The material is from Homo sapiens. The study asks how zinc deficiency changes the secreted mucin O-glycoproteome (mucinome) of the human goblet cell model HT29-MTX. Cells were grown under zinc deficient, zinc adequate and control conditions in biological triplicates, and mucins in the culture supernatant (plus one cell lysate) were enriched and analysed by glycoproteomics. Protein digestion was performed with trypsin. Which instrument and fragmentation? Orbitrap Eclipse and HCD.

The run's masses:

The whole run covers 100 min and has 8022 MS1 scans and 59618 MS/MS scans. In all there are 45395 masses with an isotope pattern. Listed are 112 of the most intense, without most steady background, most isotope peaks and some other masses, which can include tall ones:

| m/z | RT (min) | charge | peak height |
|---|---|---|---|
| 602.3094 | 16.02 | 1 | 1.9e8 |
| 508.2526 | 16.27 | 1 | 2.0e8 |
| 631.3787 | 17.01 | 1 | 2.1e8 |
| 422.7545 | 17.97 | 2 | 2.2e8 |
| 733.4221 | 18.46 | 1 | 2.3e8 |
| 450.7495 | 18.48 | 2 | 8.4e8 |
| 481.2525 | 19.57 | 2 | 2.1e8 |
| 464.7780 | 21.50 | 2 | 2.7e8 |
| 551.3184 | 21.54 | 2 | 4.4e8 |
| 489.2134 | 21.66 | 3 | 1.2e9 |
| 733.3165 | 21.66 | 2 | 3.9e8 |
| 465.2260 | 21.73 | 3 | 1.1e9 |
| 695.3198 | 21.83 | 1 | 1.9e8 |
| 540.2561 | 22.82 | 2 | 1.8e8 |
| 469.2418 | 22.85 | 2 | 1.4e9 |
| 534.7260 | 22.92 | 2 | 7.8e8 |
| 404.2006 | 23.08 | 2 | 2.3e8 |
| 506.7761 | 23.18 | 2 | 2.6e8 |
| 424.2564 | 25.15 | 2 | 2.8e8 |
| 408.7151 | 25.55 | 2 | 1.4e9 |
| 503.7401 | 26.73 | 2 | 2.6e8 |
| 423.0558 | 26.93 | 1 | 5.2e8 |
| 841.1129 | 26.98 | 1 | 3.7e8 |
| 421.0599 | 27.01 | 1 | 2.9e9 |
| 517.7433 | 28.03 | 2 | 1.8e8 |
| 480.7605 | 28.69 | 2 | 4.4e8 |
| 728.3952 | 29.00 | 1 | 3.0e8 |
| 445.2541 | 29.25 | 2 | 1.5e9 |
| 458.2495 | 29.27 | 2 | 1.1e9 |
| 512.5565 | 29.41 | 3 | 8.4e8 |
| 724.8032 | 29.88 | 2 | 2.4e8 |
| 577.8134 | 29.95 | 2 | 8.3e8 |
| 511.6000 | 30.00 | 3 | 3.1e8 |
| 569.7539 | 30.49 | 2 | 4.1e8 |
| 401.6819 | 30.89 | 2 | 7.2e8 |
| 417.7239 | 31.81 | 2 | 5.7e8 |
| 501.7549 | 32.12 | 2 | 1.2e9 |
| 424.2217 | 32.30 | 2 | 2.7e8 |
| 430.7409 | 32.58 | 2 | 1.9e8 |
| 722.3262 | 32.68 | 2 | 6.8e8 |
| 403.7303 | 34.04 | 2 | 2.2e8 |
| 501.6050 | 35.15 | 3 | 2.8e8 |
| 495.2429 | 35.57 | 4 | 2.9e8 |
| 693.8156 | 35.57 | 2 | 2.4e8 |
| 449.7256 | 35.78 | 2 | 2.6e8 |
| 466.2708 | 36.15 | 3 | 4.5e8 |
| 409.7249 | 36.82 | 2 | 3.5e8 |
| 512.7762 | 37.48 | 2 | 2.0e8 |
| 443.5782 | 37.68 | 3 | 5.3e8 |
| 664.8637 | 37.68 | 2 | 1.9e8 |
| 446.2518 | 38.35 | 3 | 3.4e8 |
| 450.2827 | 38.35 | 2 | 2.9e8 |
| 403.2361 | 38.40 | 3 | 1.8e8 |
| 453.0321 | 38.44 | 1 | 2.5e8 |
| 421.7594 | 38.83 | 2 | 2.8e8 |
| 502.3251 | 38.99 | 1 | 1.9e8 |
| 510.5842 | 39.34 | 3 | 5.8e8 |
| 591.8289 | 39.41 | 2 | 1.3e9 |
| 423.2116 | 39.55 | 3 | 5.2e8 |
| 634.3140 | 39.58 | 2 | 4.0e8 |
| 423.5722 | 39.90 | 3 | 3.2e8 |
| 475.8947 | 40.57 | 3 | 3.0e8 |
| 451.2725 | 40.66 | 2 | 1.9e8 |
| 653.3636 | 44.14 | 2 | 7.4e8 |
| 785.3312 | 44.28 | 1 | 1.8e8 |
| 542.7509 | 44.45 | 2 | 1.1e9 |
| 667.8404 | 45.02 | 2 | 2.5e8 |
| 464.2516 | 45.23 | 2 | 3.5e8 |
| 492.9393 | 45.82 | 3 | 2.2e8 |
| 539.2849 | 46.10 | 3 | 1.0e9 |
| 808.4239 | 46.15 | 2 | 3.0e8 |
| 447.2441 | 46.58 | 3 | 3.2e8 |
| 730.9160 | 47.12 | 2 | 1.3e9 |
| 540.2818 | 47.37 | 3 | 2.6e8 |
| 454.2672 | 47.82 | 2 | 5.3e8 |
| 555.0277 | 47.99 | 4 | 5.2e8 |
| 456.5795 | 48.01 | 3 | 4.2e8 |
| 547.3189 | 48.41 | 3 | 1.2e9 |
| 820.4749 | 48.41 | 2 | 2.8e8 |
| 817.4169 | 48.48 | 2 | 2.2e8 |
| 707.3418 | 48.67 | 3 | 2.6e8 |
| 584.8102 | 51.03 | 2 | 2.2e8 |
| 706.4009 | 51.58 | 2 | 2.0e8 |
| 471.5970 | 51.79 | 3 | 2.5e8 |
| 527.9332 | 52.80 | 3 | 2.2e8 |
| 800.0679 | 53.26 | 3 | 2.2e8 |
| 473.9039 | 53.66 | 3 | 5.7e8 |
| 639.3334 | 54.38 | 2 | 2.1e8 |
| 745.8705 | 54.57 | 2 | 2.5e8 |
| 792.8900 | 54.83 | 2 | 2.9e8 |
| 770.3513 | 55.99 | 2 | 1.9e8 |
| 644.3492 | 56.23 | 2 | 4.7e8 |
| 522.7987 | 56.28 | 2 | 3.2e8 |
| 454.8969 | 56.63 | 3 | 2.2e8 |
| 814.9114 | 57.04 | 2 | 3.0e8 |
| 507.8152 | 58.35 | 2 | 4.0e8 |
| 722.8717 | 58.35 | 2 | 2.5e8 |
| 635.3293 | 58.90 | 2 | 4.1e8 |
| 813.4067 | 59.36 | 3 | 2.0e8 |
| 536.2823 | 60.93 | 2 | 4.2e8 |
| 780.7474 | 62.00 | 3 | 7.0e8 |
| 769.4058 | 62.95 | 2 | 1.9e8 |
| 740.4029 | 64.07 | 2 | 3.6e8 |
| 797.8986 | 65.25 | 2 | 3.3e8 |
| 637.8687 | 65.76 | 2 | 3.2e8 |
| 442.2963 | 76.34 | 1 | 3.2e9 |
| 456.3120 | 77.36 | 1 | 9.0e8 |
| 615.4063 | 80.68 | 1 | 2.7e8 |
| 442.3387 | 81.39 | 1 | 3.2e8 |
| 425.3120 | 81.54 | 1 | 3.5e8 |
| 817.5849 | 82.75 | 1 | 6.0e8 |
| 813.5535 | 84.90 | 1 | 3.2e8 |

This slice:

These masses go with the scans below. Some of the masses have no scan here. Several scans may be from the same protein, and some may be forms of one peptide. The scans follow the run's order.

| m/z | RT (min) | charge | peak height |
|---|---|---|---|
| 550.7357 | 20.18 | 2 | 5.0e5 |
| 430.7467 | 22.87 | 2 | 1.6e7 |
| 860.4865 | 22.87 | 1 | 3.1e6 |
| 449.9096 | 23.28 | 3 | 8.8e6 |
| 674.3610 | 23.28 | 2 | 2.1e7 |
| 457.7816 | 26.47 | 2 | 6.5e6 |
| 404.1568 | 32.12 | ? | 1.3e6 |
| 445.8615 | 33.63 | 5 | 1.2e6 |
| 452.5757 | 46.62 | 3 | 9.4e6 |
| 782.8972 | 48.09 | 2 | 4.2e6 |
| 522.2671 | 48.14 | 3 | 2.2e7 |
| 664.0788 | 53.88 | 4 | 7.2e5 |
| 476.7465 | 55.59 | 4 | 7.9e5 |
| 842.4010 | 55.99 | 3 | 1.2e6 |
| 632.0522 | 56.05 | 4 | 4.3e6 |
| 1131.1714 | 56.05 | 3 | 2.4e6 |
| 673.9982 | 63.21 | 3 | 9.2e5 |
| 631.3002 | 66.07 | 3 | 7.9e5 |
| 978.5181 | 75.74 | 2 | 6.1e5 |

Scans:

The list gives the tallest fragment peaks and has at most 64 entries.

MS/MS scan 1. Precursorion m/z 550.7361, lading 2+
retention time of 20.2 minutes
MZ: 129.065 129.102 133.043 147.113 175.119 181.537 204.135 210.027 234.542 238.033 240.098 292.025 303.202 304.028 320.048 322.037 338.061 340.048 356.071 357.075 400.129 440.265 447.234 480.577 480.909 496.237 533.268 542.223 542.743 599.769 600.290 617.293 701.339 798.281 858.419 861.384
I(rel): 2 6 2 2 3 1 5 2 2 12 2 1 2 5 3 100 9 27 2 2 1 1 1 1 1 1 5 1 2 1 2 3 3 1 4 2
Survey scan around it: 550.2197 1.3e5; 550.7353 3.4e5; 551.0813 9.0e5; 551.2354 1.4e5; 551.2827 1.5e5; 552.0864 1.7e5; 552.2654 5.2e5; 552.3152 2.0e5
Labelled peaks: y1 +K 147.113, y2 +G 204.135, y3 +V 303.202, y4 +H 440.265, y5 +C(cam) 600.290, y6 +T 701.339, y7 +C(cam) 861.384, b2 +(pyro)-QQ 240.098, b3 +C(cam) 400.129, b6 +TC(cam)H 798.281, y1-H2O 129.102, parent-NH3²⁺ 542.223, imm(C(cam)) 133.043
Proposed sequence: (pyro)-QQC(cam)TC(cam)HVGK (0.90)

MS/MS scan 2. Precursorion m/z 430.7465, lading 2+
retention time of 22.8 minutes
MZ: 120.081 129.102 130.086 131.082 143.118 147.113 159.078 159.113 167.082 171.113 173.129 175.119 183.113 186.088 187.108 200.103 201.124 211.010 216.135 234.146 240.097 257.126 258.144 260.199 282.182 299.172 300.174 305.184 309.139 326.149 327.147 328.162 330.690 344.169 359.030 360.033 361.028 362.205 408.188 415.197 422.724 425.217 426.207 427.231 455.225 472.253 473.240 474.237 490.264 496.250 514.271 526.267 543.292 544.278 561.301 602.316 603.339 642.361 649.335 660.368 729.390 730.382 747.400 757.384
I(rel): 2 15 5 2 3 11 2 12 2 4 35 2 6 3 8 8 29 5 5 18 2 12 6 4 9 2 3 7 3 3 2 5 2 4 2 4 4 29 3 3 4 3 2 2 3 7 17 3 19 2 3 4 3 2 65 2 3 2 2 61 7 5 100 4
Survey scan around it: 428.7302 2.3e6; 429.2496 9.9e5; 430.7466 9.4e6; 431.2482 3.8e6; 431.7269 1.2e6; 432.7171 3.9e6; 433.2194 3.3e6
Labelled peaks: y1 +K 147.113, y2 +S 234.146, y3 +A 305.184, y4 +G 362.205, y5 +Q 490.264, y6 +A 561.301, y7 +V 660.368, y7²⁺ 330.690, y8 +S 747.400, b2 +IS 201.124, y1-H2O 129.102, y1-NH3 130.086, y2-H2O 216.135, y5-H2O 472.253, y5-NH3 473.240, y6-H2O 543.292, y6-NH3 544.278, y7-H2O 642.361, y8-H2O 729.390, y8-NH3 730.382, b2-H2O 183.113, b3-H2O 282.182, a2 173.129, int AS-CO 131.082, int VA-CO 143.118, int AS 159.078, int SV-CO 159.113, int VA 171.113, int QG 186.088, int SV 187.108, int AQ 200.103, int AQG 257.126, int SVA 258.144, int VAQ 299.172, int AQGA 328.162
Proposed sequence: ISVAQGASK (0.99)

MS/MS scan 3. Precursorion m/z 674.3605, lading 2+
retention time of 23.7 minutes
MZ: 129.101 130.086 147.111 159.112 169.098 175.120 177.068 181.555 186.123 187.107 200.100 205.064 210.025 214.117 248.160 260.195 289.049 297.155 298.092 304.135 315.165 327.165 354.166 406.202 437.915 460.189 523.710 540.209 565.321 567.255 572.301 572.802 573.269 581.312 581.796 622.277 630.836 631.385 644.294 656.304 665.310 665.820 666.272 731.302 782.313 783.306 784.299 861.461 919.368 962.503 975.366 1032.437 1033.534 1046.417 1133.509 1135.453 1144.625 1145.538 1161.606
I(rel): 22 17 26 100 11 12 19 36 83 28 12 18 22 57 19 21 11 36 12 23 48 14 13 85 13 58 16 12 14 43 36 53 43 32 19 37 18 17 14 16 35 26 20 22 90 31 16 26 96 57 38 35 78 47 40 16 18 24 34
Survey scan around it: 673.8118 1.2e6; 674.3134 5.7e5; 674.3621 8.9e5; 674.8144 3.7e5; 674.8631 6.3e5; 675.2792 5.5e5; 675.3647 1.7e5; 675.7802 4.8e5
Labelled peaks: y1 +K 147.111, y2 +L 260.195, y5 +NKE 631.385, y7 +TE 861.461, y8 +T 962.503, y9 +A 1033.534, y10 +Q 1161.606, y10²⁺ 581.312, y11²⁺ +V 630.836, b2 +SV 187.107, b3 +Q 315.165, y1-H2O 129.101, y1-NH3 130.086, y10-H2O²⁺ 572.301, y10-NH3²⁺ 572.802, b2-H2O 169.098, b3-H2O 297.155, a2 159.112
Proposed sequence: SVQATTENKELK (0.99)

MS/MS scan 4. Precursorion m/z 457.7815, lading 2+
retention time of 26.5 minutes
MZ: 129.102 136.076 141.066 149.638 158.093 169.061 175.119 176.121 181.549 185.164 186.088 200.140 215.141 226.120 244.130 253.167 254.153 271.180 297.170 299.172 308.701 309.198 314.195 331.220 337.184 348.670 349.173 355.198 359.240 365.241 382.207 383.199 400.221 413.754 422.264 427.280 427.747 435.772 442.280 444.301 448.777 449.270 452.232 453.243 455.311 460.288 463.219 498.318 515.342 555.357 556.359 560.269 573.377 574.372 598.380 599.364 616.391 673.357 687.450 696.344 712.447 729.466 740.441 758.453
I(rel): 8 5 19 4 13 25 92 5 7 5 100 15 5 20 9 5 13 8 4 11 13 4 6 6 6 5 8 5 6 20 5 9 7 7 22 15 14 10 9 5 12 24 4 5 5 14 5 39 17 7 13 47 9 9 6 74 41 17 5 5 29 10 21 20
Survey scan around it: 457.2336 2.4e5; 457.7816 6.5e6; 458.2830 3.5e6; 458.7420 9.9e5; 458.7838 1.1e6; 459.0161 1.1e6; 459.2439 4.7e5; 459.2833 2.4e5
Labelled peaks: y1 +R 175.119, y2 +R 331.220, y3 +I 444.301, y4 +A 515.342, y5 +T 616.391, y5²⁺ 308.701, y6 +I 729.466, y6²⁺ 365.241, y7²⁺ +N 422.264, b2 +AN 186.088, b3 +I 299.172, b4 +T 400.221, b7 +AIR 740.441, y2-NH3 314.195, y3-NH3 427.280, y4-NH3 498.318, y5-H2O 598.380, y5-NH3 599.364, y6-NH3 712.447, y7-NH3²⁺ 413.754, b2-NH3 169.061, b4-H2O 382.207, b5-H2O 453.243, a2 158.093, a3 271.180, parent-H2O²⁺ 448.777, parent-NH3²⁺ 449.270, int IT 215.141, int TAIR 442.280, y1 iso1 176.121
Proposed sequence: ANITAIRR (0.99)
Probably co-isolated: GSVLPNSDK, 2+, precursor 458.74. Ions: b3 244.130, y3 349.173, y5 560.269, y6 673.357

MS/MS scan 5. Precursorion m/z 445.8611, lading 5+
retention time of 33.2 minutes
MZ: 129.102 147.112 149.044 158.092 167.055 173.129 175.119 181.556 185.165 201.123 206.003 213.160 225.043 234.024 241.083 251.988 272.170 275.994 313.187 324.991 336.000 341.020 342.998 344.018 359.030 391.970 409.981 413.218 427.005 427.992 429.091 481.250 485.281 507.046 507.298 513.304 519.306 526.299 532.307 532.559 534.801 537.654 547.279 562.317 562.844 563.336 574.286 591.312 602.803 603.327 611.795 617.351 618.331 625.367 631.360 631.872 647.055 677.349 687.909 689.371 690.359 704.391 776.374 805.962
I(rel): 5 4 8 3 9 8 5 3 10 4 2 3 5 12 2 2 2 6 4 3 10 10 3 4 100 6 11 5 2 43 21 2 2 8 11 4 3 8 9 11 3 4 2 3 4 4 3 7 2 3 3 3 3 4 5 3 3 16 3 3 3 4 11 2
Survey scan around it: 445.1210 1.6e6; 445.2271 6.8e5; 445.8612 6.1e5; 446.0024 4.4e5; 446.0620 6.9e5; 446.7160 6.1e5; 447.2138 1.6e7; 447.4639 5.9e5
Labelled peaks: y1 +R 175.119, y8²⁺ 513.304, y9²⁺ +V 562.844, y10²⁺ +H 631.360, y11²⁺ +L 687.909, y13²⁺ +HV 805.962, y13³⁺ 537.654, b2 +VT 201.123, y1-NH3 158.092, a2 173.129
Proposed sequence: VTSAQKHVLHVQLNRPNKR (0.90)

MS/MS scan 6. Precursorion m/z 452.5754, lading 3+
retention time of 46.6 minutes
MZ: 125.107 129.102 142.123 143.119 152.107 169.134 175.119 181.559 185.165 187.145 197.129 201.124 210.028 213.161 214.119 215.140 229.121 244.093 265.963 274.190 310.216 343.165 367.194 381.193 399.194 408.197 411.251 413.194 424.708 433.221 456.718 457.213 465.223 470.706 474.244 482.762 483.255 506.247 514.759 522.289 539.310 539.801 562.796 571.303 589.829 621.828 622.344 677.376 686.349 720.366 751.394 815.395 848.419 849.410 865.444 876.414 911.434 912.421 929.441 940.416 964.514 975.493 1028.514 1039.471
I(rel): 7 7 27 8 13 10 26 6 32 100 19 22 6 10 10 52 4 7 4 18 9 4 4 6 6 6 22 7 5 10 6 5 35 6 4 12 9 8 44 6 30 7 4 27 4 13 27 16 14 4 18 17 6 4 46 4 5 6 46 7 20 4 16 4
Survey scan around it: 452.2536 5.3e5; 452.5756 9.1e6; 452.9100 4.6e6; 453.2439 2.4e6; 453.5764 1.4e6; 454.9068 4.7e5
Labelled peaks: -
Proposed sequence: unknown

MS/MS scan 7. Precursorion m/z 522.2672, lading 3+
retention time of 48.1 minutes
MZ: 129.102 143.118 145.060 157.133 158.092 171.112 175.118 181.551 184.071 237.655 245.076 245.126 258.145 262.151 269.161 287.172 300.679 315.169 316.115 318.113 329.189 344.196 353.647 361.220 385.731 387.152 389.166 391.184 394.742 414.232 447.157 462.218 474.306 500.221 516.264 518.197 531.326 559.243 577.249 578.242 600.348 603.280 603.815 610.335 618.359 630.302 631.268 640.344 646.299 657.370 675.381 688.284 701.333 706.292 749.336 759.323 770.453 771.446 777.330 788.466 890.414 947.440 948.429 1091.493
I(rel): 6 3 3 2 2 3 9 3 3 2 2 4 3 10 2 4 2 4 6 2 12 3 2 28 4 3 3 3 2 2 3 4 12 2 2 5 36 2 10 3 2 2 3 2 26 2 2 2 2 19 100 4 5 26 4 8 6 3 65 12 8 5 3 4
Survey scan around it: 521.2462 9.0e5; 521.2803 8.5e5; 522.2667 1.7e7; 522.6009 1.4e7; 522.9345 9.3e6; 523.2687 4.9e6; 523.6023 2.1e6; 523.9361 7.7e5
Labelled peaks: y1 +R 175.118, y2 +S 262.151, y3 +V 361.220, y4 +L 474.306, y4²⁺ 237.655, y5 +G 531.326, y6 +S 618.359, y7 +G 675.381, y8 +L 788.466, y8²⁺ 394.742, b3 +KMM 391.184, b4 +A 462.218, b5 +D 577.249, b6 +E 706.292, b6²⁺ 353.647, b7 +A 777.330, b7²⁺ 389.166, b8 +L 890.414, b9 +G 947.440, b11 +SG 1091.493, y1-NH3 158.092, y2-NH3 245.126, y3-NH3 344.196, y6-H2O 600.348, y6-H2O²⁺ 300.679, y7-H2O 657.370, y7-H2O²⁺ 329.189, y8-H2O 770.453, y8-NH3 771.446, y8-H2O²⁺ 385.731, b5-H2O 559.243, b6-H2O 688.284, b7-H2O 759.323, a7 749.336, parent-H2O³⁺ 516.264, int LG-CO 143.118, int GS 145.060, int LG 171.112, int DE 245.076, int LGS 258.145, int LGSG 315.169, int ADE 316.115, int MAD 318.113, int ADEA 387.152, int MADE 447.157
Proposed sequence: KMMADEALGSGLVSR (0.99)

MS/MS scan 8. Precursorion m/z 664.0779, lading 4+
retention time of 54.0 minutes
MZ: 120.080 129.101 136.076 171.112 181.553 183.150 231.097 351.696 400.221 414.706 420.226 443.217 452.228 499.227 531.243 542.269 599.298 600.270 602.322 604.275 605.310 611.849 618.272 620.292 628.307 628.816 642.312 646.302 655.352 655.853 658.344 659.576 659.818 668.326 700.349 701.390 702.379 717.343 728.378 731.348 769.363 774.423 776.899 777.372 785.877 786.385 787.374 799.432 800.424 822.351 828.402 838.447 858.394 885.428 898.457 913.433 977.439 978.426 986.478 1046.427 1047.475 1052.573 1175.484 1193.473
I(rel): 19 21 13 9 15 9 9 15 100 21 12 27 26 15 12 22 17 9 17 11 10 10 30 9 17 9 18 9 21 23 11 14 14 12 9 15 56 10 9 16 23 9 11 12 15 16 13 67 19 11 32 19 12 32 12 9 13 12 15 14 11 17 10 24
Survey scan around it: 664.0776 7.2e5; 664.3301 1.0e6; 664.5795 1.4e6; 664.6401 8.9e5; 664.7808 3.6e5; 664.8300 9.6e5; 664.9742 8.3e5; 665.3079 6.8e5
Labelled peaks: y4 531.243, y5 +S 618.272, y6 +L 731.348, y7 +P 828.402, y7²⁺ 414.706, y8 +G 885.428, y8²⁺ 443.217, y9 +T 986.478, y10²⁺ +P 542.269, b3 +KYQ 420.226, b10²⁺ 642.312, b13²⁺ +LSS 785.877, b16²⁺ +PTG 913.433, y1-H2O 129.101, y12-H2O²⁺ 620.292, b13-NH3²⁺ 777.372, parent-H2O⁴⁺ 659.576, parent-NH3⁴⁺ 659.818, imm(F) 120.080, imm(Y) 136.076, b13²⁺ iso1 786.385
Proposed sequence: KYQKEEFC(cam)GLLSSPTGPLSSC(cam)HK (0.90)
Probably co-isolated: DFVHFDDTSEPPTETVR, 3+, precursor 664.64. Ions: b5 646.302, y6 702.379, y7 799.432, b10 1193.473

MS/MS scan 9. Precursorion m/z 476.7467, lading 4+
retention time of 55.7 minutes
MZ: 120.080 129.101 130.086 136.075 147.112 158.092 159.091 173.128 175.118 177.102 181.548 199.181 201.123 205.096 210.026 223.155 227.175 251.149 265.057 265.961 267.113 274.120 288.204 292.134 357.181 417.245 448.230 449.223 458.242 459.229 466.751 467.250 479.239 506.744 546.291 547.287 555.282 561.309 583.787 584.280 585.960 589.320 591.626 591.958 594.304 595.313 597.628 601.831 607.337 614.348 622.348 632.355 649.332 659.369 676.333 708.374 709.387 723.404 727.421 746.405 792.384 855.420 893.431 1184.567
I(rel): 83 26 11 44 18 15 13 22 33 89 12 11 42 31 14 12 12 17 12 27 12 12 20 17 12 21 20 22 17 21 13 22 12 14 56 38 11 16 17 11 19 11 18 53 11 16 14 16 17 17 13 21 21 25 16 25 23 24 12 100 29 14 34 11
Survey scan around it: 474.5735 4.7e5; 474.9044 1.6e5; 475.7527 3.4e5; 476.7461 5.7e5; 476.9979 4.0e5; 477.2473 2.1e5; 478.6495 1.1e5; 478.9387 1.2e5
Labelled peaks: y1 +R 175.118, y3 +SW 448.230, y4 +L 561.309, y5 +A 632.355, y6 +C(cam) 792.384, y7 +T 893.431, y10 +PGH 1184.567, y11²⁺ +L 649.332, y15³⁺ 597.628, b3 +IQD 357.181, y1-NH3 158.092, y5-H2O 614.348, y8-H2O²⁺ 506.744, y10-H2O²⁺ 583.787, y10-NH3²⁺ 584.280, b5-H2O 589.320, int ALSW 458.242, imm(W) 159.091
Proposed sequence: IQDLHLPGHTC(cam)ALSWR (0.99)
Probably co-isolated: GFSLEELR, 2+, precursor 475.75. Ions: b2 205.096, y2 288.204, y3 417.245, y4 546.291, y5 659.369, y6 746.405

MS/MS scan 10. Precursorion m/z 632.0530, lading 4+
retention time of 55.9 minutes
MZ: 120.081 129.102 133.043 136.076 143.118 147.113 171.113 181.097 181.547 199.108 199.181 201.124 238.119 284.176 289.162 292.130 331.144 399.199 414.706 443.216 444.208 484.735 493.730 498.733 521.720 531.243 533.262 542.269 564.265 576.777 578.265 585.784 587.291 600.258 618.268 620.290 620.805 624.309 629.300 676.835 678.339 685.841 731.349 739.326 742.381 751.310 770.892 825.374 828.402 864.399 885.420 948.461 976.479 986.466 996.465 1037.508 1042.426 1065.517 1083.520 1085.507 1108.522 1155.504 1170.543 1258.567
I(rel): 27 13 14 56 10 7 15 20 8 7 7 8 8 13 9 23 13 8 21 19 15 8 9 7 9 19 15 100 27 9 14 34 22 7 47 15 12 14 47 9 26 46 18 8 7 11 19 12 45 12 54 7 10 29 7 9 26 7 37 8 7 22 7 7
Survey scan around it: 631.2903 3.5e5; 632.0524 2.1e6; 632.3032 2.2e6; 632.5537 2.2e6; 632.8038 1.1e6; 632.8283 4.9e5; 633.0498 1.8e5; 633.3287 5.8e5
Compared with scan 8, the neutral mass is about 128.10 Da lighter. Shared peaks include scan 8's y5, y6, y7, y7²⁺, y8, y8²⁺, y9 and y10²⁺. Shifted by that mass, divided by the ion's charge: that scan's b3 to 292.130 (b2 here), b10²⁺ to 578.265 (b9²⁺ here).
Labelled peaks: y1 +K 147.113, y2 +H 284.176, y3 +C(cam) 444.208, y4 +S 531.243, y5 +S 618.268, y6 +L 731.349, y7 +P 828.402, y7²⁺ 414.706, y8 +G 885.420, y8²⁺ 443.216, y9 +T 986.466, y9²⁺ 493.730, y10 +P 1083.520, y10²⁺ 542.269, y11 +S 1170.543, y11²⁺ 585.784, y12²⁺ +S 629.300, y13²⁺ +L 685.841, y14²⁺ +L 742.381, y15²⁺ +G 770.892, b2 +YQ 292.130, b6 825.374, b8 +C(cam)G 1042.426, b8²⁺ 521.720, b9 +L 1155.504, b9²⁺ 578.265, y1-H2O 129.102, y5-H2O 600.258, y9-H2O²⁺ 484.735, y10-H2O 1065.517, y10-H2O²⁺ 533.262, y11-H2O²⁺ 576.777, y12-H2O²⁺ 620.290, y13-H2O²⁺ 676.835, y20-H2O²⁺ 1108.522, b5-NH3²⁺ 331.144, int GL-CO 143.118, int GL 171.113, int PT-H2O 181.097, int PT 199.108, int LS 201.124, imm(F) 120.081, imm(C(cam)) 133.043, imm(Y) 136.076
Proposed sequence: YQKEEFC(cam)GLLSSPTGPLSSC(cam)HK (0.99)

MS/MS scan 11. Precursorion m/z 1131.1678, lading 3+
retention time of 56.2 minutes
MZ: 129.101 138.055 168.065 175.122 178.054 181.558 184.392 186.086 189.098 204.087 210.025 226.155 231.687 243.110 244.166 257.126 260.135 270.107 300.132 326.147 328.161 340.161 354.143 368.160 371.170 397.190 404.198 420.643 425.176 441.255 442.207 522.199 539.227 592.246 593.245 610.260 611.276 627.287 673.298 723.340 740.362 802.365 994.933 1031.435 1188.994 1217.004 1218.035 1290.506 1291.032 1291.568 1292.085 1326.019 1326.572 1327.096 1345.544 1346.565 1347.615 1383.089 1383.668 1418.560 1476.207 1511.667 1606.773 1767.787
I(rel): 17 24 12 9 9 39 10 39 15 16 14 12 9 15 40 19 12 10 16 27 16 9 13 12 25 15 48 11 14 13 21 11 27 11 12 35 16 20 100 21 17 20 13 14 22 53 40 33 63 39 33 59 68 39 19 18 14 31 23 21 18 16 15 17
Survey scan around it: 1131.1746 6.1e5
Labelled peaks: y2 +PK 244.166, y3 +C(cam) 404.198, y6 +PGD 673.298, y10 1031.435, y13 +PGC(cam) 1345.544, y18²⁺ 994.933, y21²⁺ +N(deam)SW 1188.994, y23²⁺ +FG 1291.032, y24²⁺ +A 1326.572, y25²⁺ +L 1383.089, b4 300.132, b5 +A 371.170, b6 +A 442.207, b8 +NA 627.287, b9 +L 740.362, y1-H2O 129.101, y2-H2O 226.155, b5-NH3 354.143, b6-NH3 425.176, b7-NH3 539.227, b8-NH3 610.260, b9-NH3 723.340, int GQ 186.086, int GGQ 243.110, int GQA 257.126, int PGD 270.107, int GQAA 328.161
Proposed sequence: GGGQAANALAFGN(deam)SWQEETRPGC(cam)GATEPGDC(cam)PK (0.75) or something else (0.25)

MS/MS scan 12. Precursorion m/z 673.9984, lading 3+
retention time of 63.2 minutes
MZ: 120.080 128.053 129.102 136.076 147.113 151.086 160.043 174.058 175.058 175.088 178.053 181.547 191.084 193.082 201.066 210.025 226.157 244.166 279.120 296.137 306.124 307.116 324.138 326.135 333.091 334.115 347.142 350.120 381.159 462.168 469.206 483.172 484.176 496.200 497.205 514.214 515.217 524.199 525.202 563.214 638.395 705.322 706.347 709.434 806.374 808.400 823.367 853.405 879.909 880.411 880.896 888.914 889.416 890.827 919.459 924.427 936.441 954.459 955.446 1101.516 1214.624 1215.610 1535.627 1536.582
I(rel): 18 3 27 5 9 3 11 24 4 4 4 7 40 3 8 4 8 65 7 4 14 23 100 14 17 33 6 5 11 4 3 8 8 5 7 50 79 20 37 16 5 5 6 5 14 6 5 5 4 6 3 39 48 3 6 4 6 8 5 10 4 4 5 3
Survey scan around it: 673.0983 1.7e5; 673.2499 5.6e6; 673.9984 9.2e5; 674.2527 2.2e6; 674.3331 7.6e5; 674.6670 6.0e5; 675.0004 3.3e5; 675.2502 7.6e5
Labelled peaks: y1 +K 147.113, y2 +P 244.166, y6 705.322, y7 +T 806.374, y8 +I 919.459, b6 706.347, b7 +F 853.405, b8 +T 954.459, b9 +F 1101.516, b10 +I 1214.624, b15²⁺ 888.914, y1-H2O 129.102, y2-H2O 226.157, y15-H2O²⁺ 880.896, b8-H2O 936.441, b15-H2O²⁺ 879.909, b15-NH3²⁺ 880.411, int DCK 347.142, int DCKD 462.168, imm(F) 120.080, imm(Y) 136.076, b15²⁺ iso1 889.416
Proposed sequence: KIGDEYFTFITDCKDPK (0.99)

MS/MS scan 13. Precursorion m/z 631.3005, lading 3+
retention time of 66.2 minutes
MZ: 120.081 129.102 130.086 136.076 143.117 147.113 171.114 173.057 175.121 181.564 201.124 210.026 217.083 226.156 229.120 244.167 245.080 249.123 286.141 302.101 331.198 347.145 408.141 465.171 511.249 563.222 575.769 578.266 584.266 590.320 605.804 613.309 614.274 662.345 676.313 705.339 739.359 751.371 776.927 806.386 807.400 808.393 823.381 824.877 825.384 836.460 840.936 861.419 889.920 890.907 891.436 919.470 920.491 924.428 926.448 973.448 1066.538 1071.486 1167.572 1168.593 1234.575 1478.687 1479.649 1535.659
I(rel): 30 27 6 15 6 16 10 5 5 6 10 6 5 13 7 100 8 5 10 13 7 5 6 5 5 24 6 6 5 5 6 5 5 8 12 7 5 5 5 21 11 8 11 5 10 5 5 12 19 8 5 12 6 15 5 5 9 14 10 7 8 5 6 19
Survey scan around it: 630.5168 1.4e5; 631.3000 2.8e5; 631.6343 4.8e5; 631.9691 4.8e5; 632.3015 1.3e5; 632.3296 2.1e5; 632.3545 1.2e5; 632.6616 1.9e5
Compared with scan 12, the neutral mass is about 128.09 Da lighter. The peaks in common include that scan's y1, y2, y6, y7 and y8. Moved by the same mass, divided by the ion's charge: that scan's b15²⁺ to 824.877 (b14²⁺ here).
Labelled peaks: y1 +K 147.113, y2 +P 244.167, y6 705.339, y7 +T 806.386, y8 +I 919.470, y9 +F 1066.538, y10 +T 1167.572, y12²⁺ +YF 739.359, y15²⁺ +GDE 889.920, b2 +IG 171.114, b3 +D 286.141, b8 973.448, b14²⁺ 824.877, y1-H2O 129.102, y1-NH3 130.086, y2-H2O 226.156, y10-NH3²⁺ 575.769, a2 143.117, int GDE 302.101, int DEY 408.141, imm(F) 120.081, imm(Y) 136.076
Proposed sequence: IGDEYFTFITDCKDPK (0.99)

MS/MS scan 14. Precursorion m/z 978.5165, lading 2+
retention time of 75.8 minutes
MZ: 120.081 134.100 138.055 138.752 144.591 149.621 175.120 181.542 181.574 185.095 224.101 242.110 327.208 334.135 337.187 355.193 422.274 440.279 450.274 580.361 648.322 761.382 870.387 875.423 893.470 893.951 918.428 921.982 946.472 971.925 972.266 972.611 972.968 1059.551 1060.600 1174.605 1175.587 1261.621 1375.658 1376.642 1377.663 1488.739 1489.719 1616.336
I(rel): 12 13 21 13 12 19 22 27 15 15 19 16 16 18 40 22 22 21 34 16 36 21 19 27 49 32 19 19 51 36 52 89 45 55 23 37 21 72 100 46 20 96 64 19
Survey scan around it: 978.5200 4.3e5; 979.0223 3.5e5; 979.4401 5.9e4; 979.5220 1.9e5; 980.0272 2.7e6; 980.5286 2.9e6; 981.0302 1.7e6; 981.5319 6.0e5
Labelled peaks: y1 +R 175.120, y6 648.322, y9 +ANL 946.472, y10 +L 1059.551, y11 +D 1174.605, y12 +S 1261.621, y13 +N 1375.658, y14 +L 1488.739, y17²⁺ +PSI 893.470, y18²⁺ +G 921.982, b4 355.193, b4-H2O 337.187, b5-H2O 450.274
Proposed sequence: IGPSILNSDLANLGAECLR (0.99)

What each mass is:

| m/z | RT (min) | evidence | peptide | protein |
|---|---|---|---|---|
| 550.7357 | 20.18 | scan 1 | (pyro)-QQC(cam)TC(cam)HVGK | FCGBP |
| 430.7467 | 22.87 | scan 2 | ISVAQGASK | FCGBP |
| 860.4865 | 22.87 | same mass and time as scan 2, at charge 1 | ISVAQGASK | FCGBP |
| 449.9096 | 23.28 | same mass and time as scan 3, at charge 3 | SVQATTENKELK | ECH1 |
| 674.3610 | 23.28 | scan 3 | SVQATTENKELK | ECH1 |
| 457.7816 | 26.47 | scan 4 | ANITAIRR | CCT3 |
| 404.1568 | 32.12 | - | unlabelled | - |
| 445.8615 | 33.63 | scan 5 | VTSAQKHVLHVQLNRPNKR | ECH1 |
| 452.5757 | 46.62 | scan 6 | unlabelled | - |
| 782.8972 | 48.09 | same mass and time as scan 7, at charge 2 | KMMADEALGSGLVSR | ECH1 |
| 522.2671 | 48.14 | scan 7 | KMMADEALGSGLVSR | ECH1 |
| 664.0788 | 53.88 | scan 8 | KYQKEEFC(cam)GLLSSPTGPLSSC(cam)HK | FCGBP |
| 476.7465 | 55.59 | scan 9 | IQDLHLPGHTC(cam)ALSWR | ADAM15 |
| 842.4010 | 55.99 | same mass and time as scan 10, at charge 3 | YQKEEFC(cam)GLLSSPTGPLSSC(cam)HK | FCGBP |
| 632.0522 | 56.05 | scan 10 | YQKEEFC(cam)GLLSSPTGPLSSC(cam)HK | FCGBP |
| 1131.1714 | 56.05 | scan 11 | GGGQAANALAFGN(deam)SWQEETRPGC(cam)GATEPGDC(cam)PK (uncertain) | FCGBP, if the peptide is right |
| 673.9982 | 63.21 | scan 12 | KIGDEYFTFITDCKDPK | CCT3 |
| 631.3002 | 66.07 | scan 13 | IGDEYFTFITDCKDPK | CCT3 |
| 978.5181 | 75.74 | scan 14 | IGPSILNSDLANLGAECLR | RPE |

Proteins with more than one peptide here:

- Scans 1, 2, 8 and 10: 4 peptides of IgGFc-binding protein (FCGBP, Q9Y6R7). These scans cover residues 1454-1476, 2808-2816 and 4174-4182 of its 5405 residues. Scan 11 may belong here too.
- Scans 3, 5 and 7: 3 peptides of Delta(3,5)-Delta(2,4)-dienoyl-CoA isomerase, mitochondrial (ECH1, Q13011). These scans cover residues 60-78, 231-245 and 310-321 of its 328 residues.
- Scans 4, 12 and 13: 3 peptides of T-complex protein 1 subunit gamma (CCT3, P49368). These scans cover residues 307-314 and 354-370 of its 545 residues.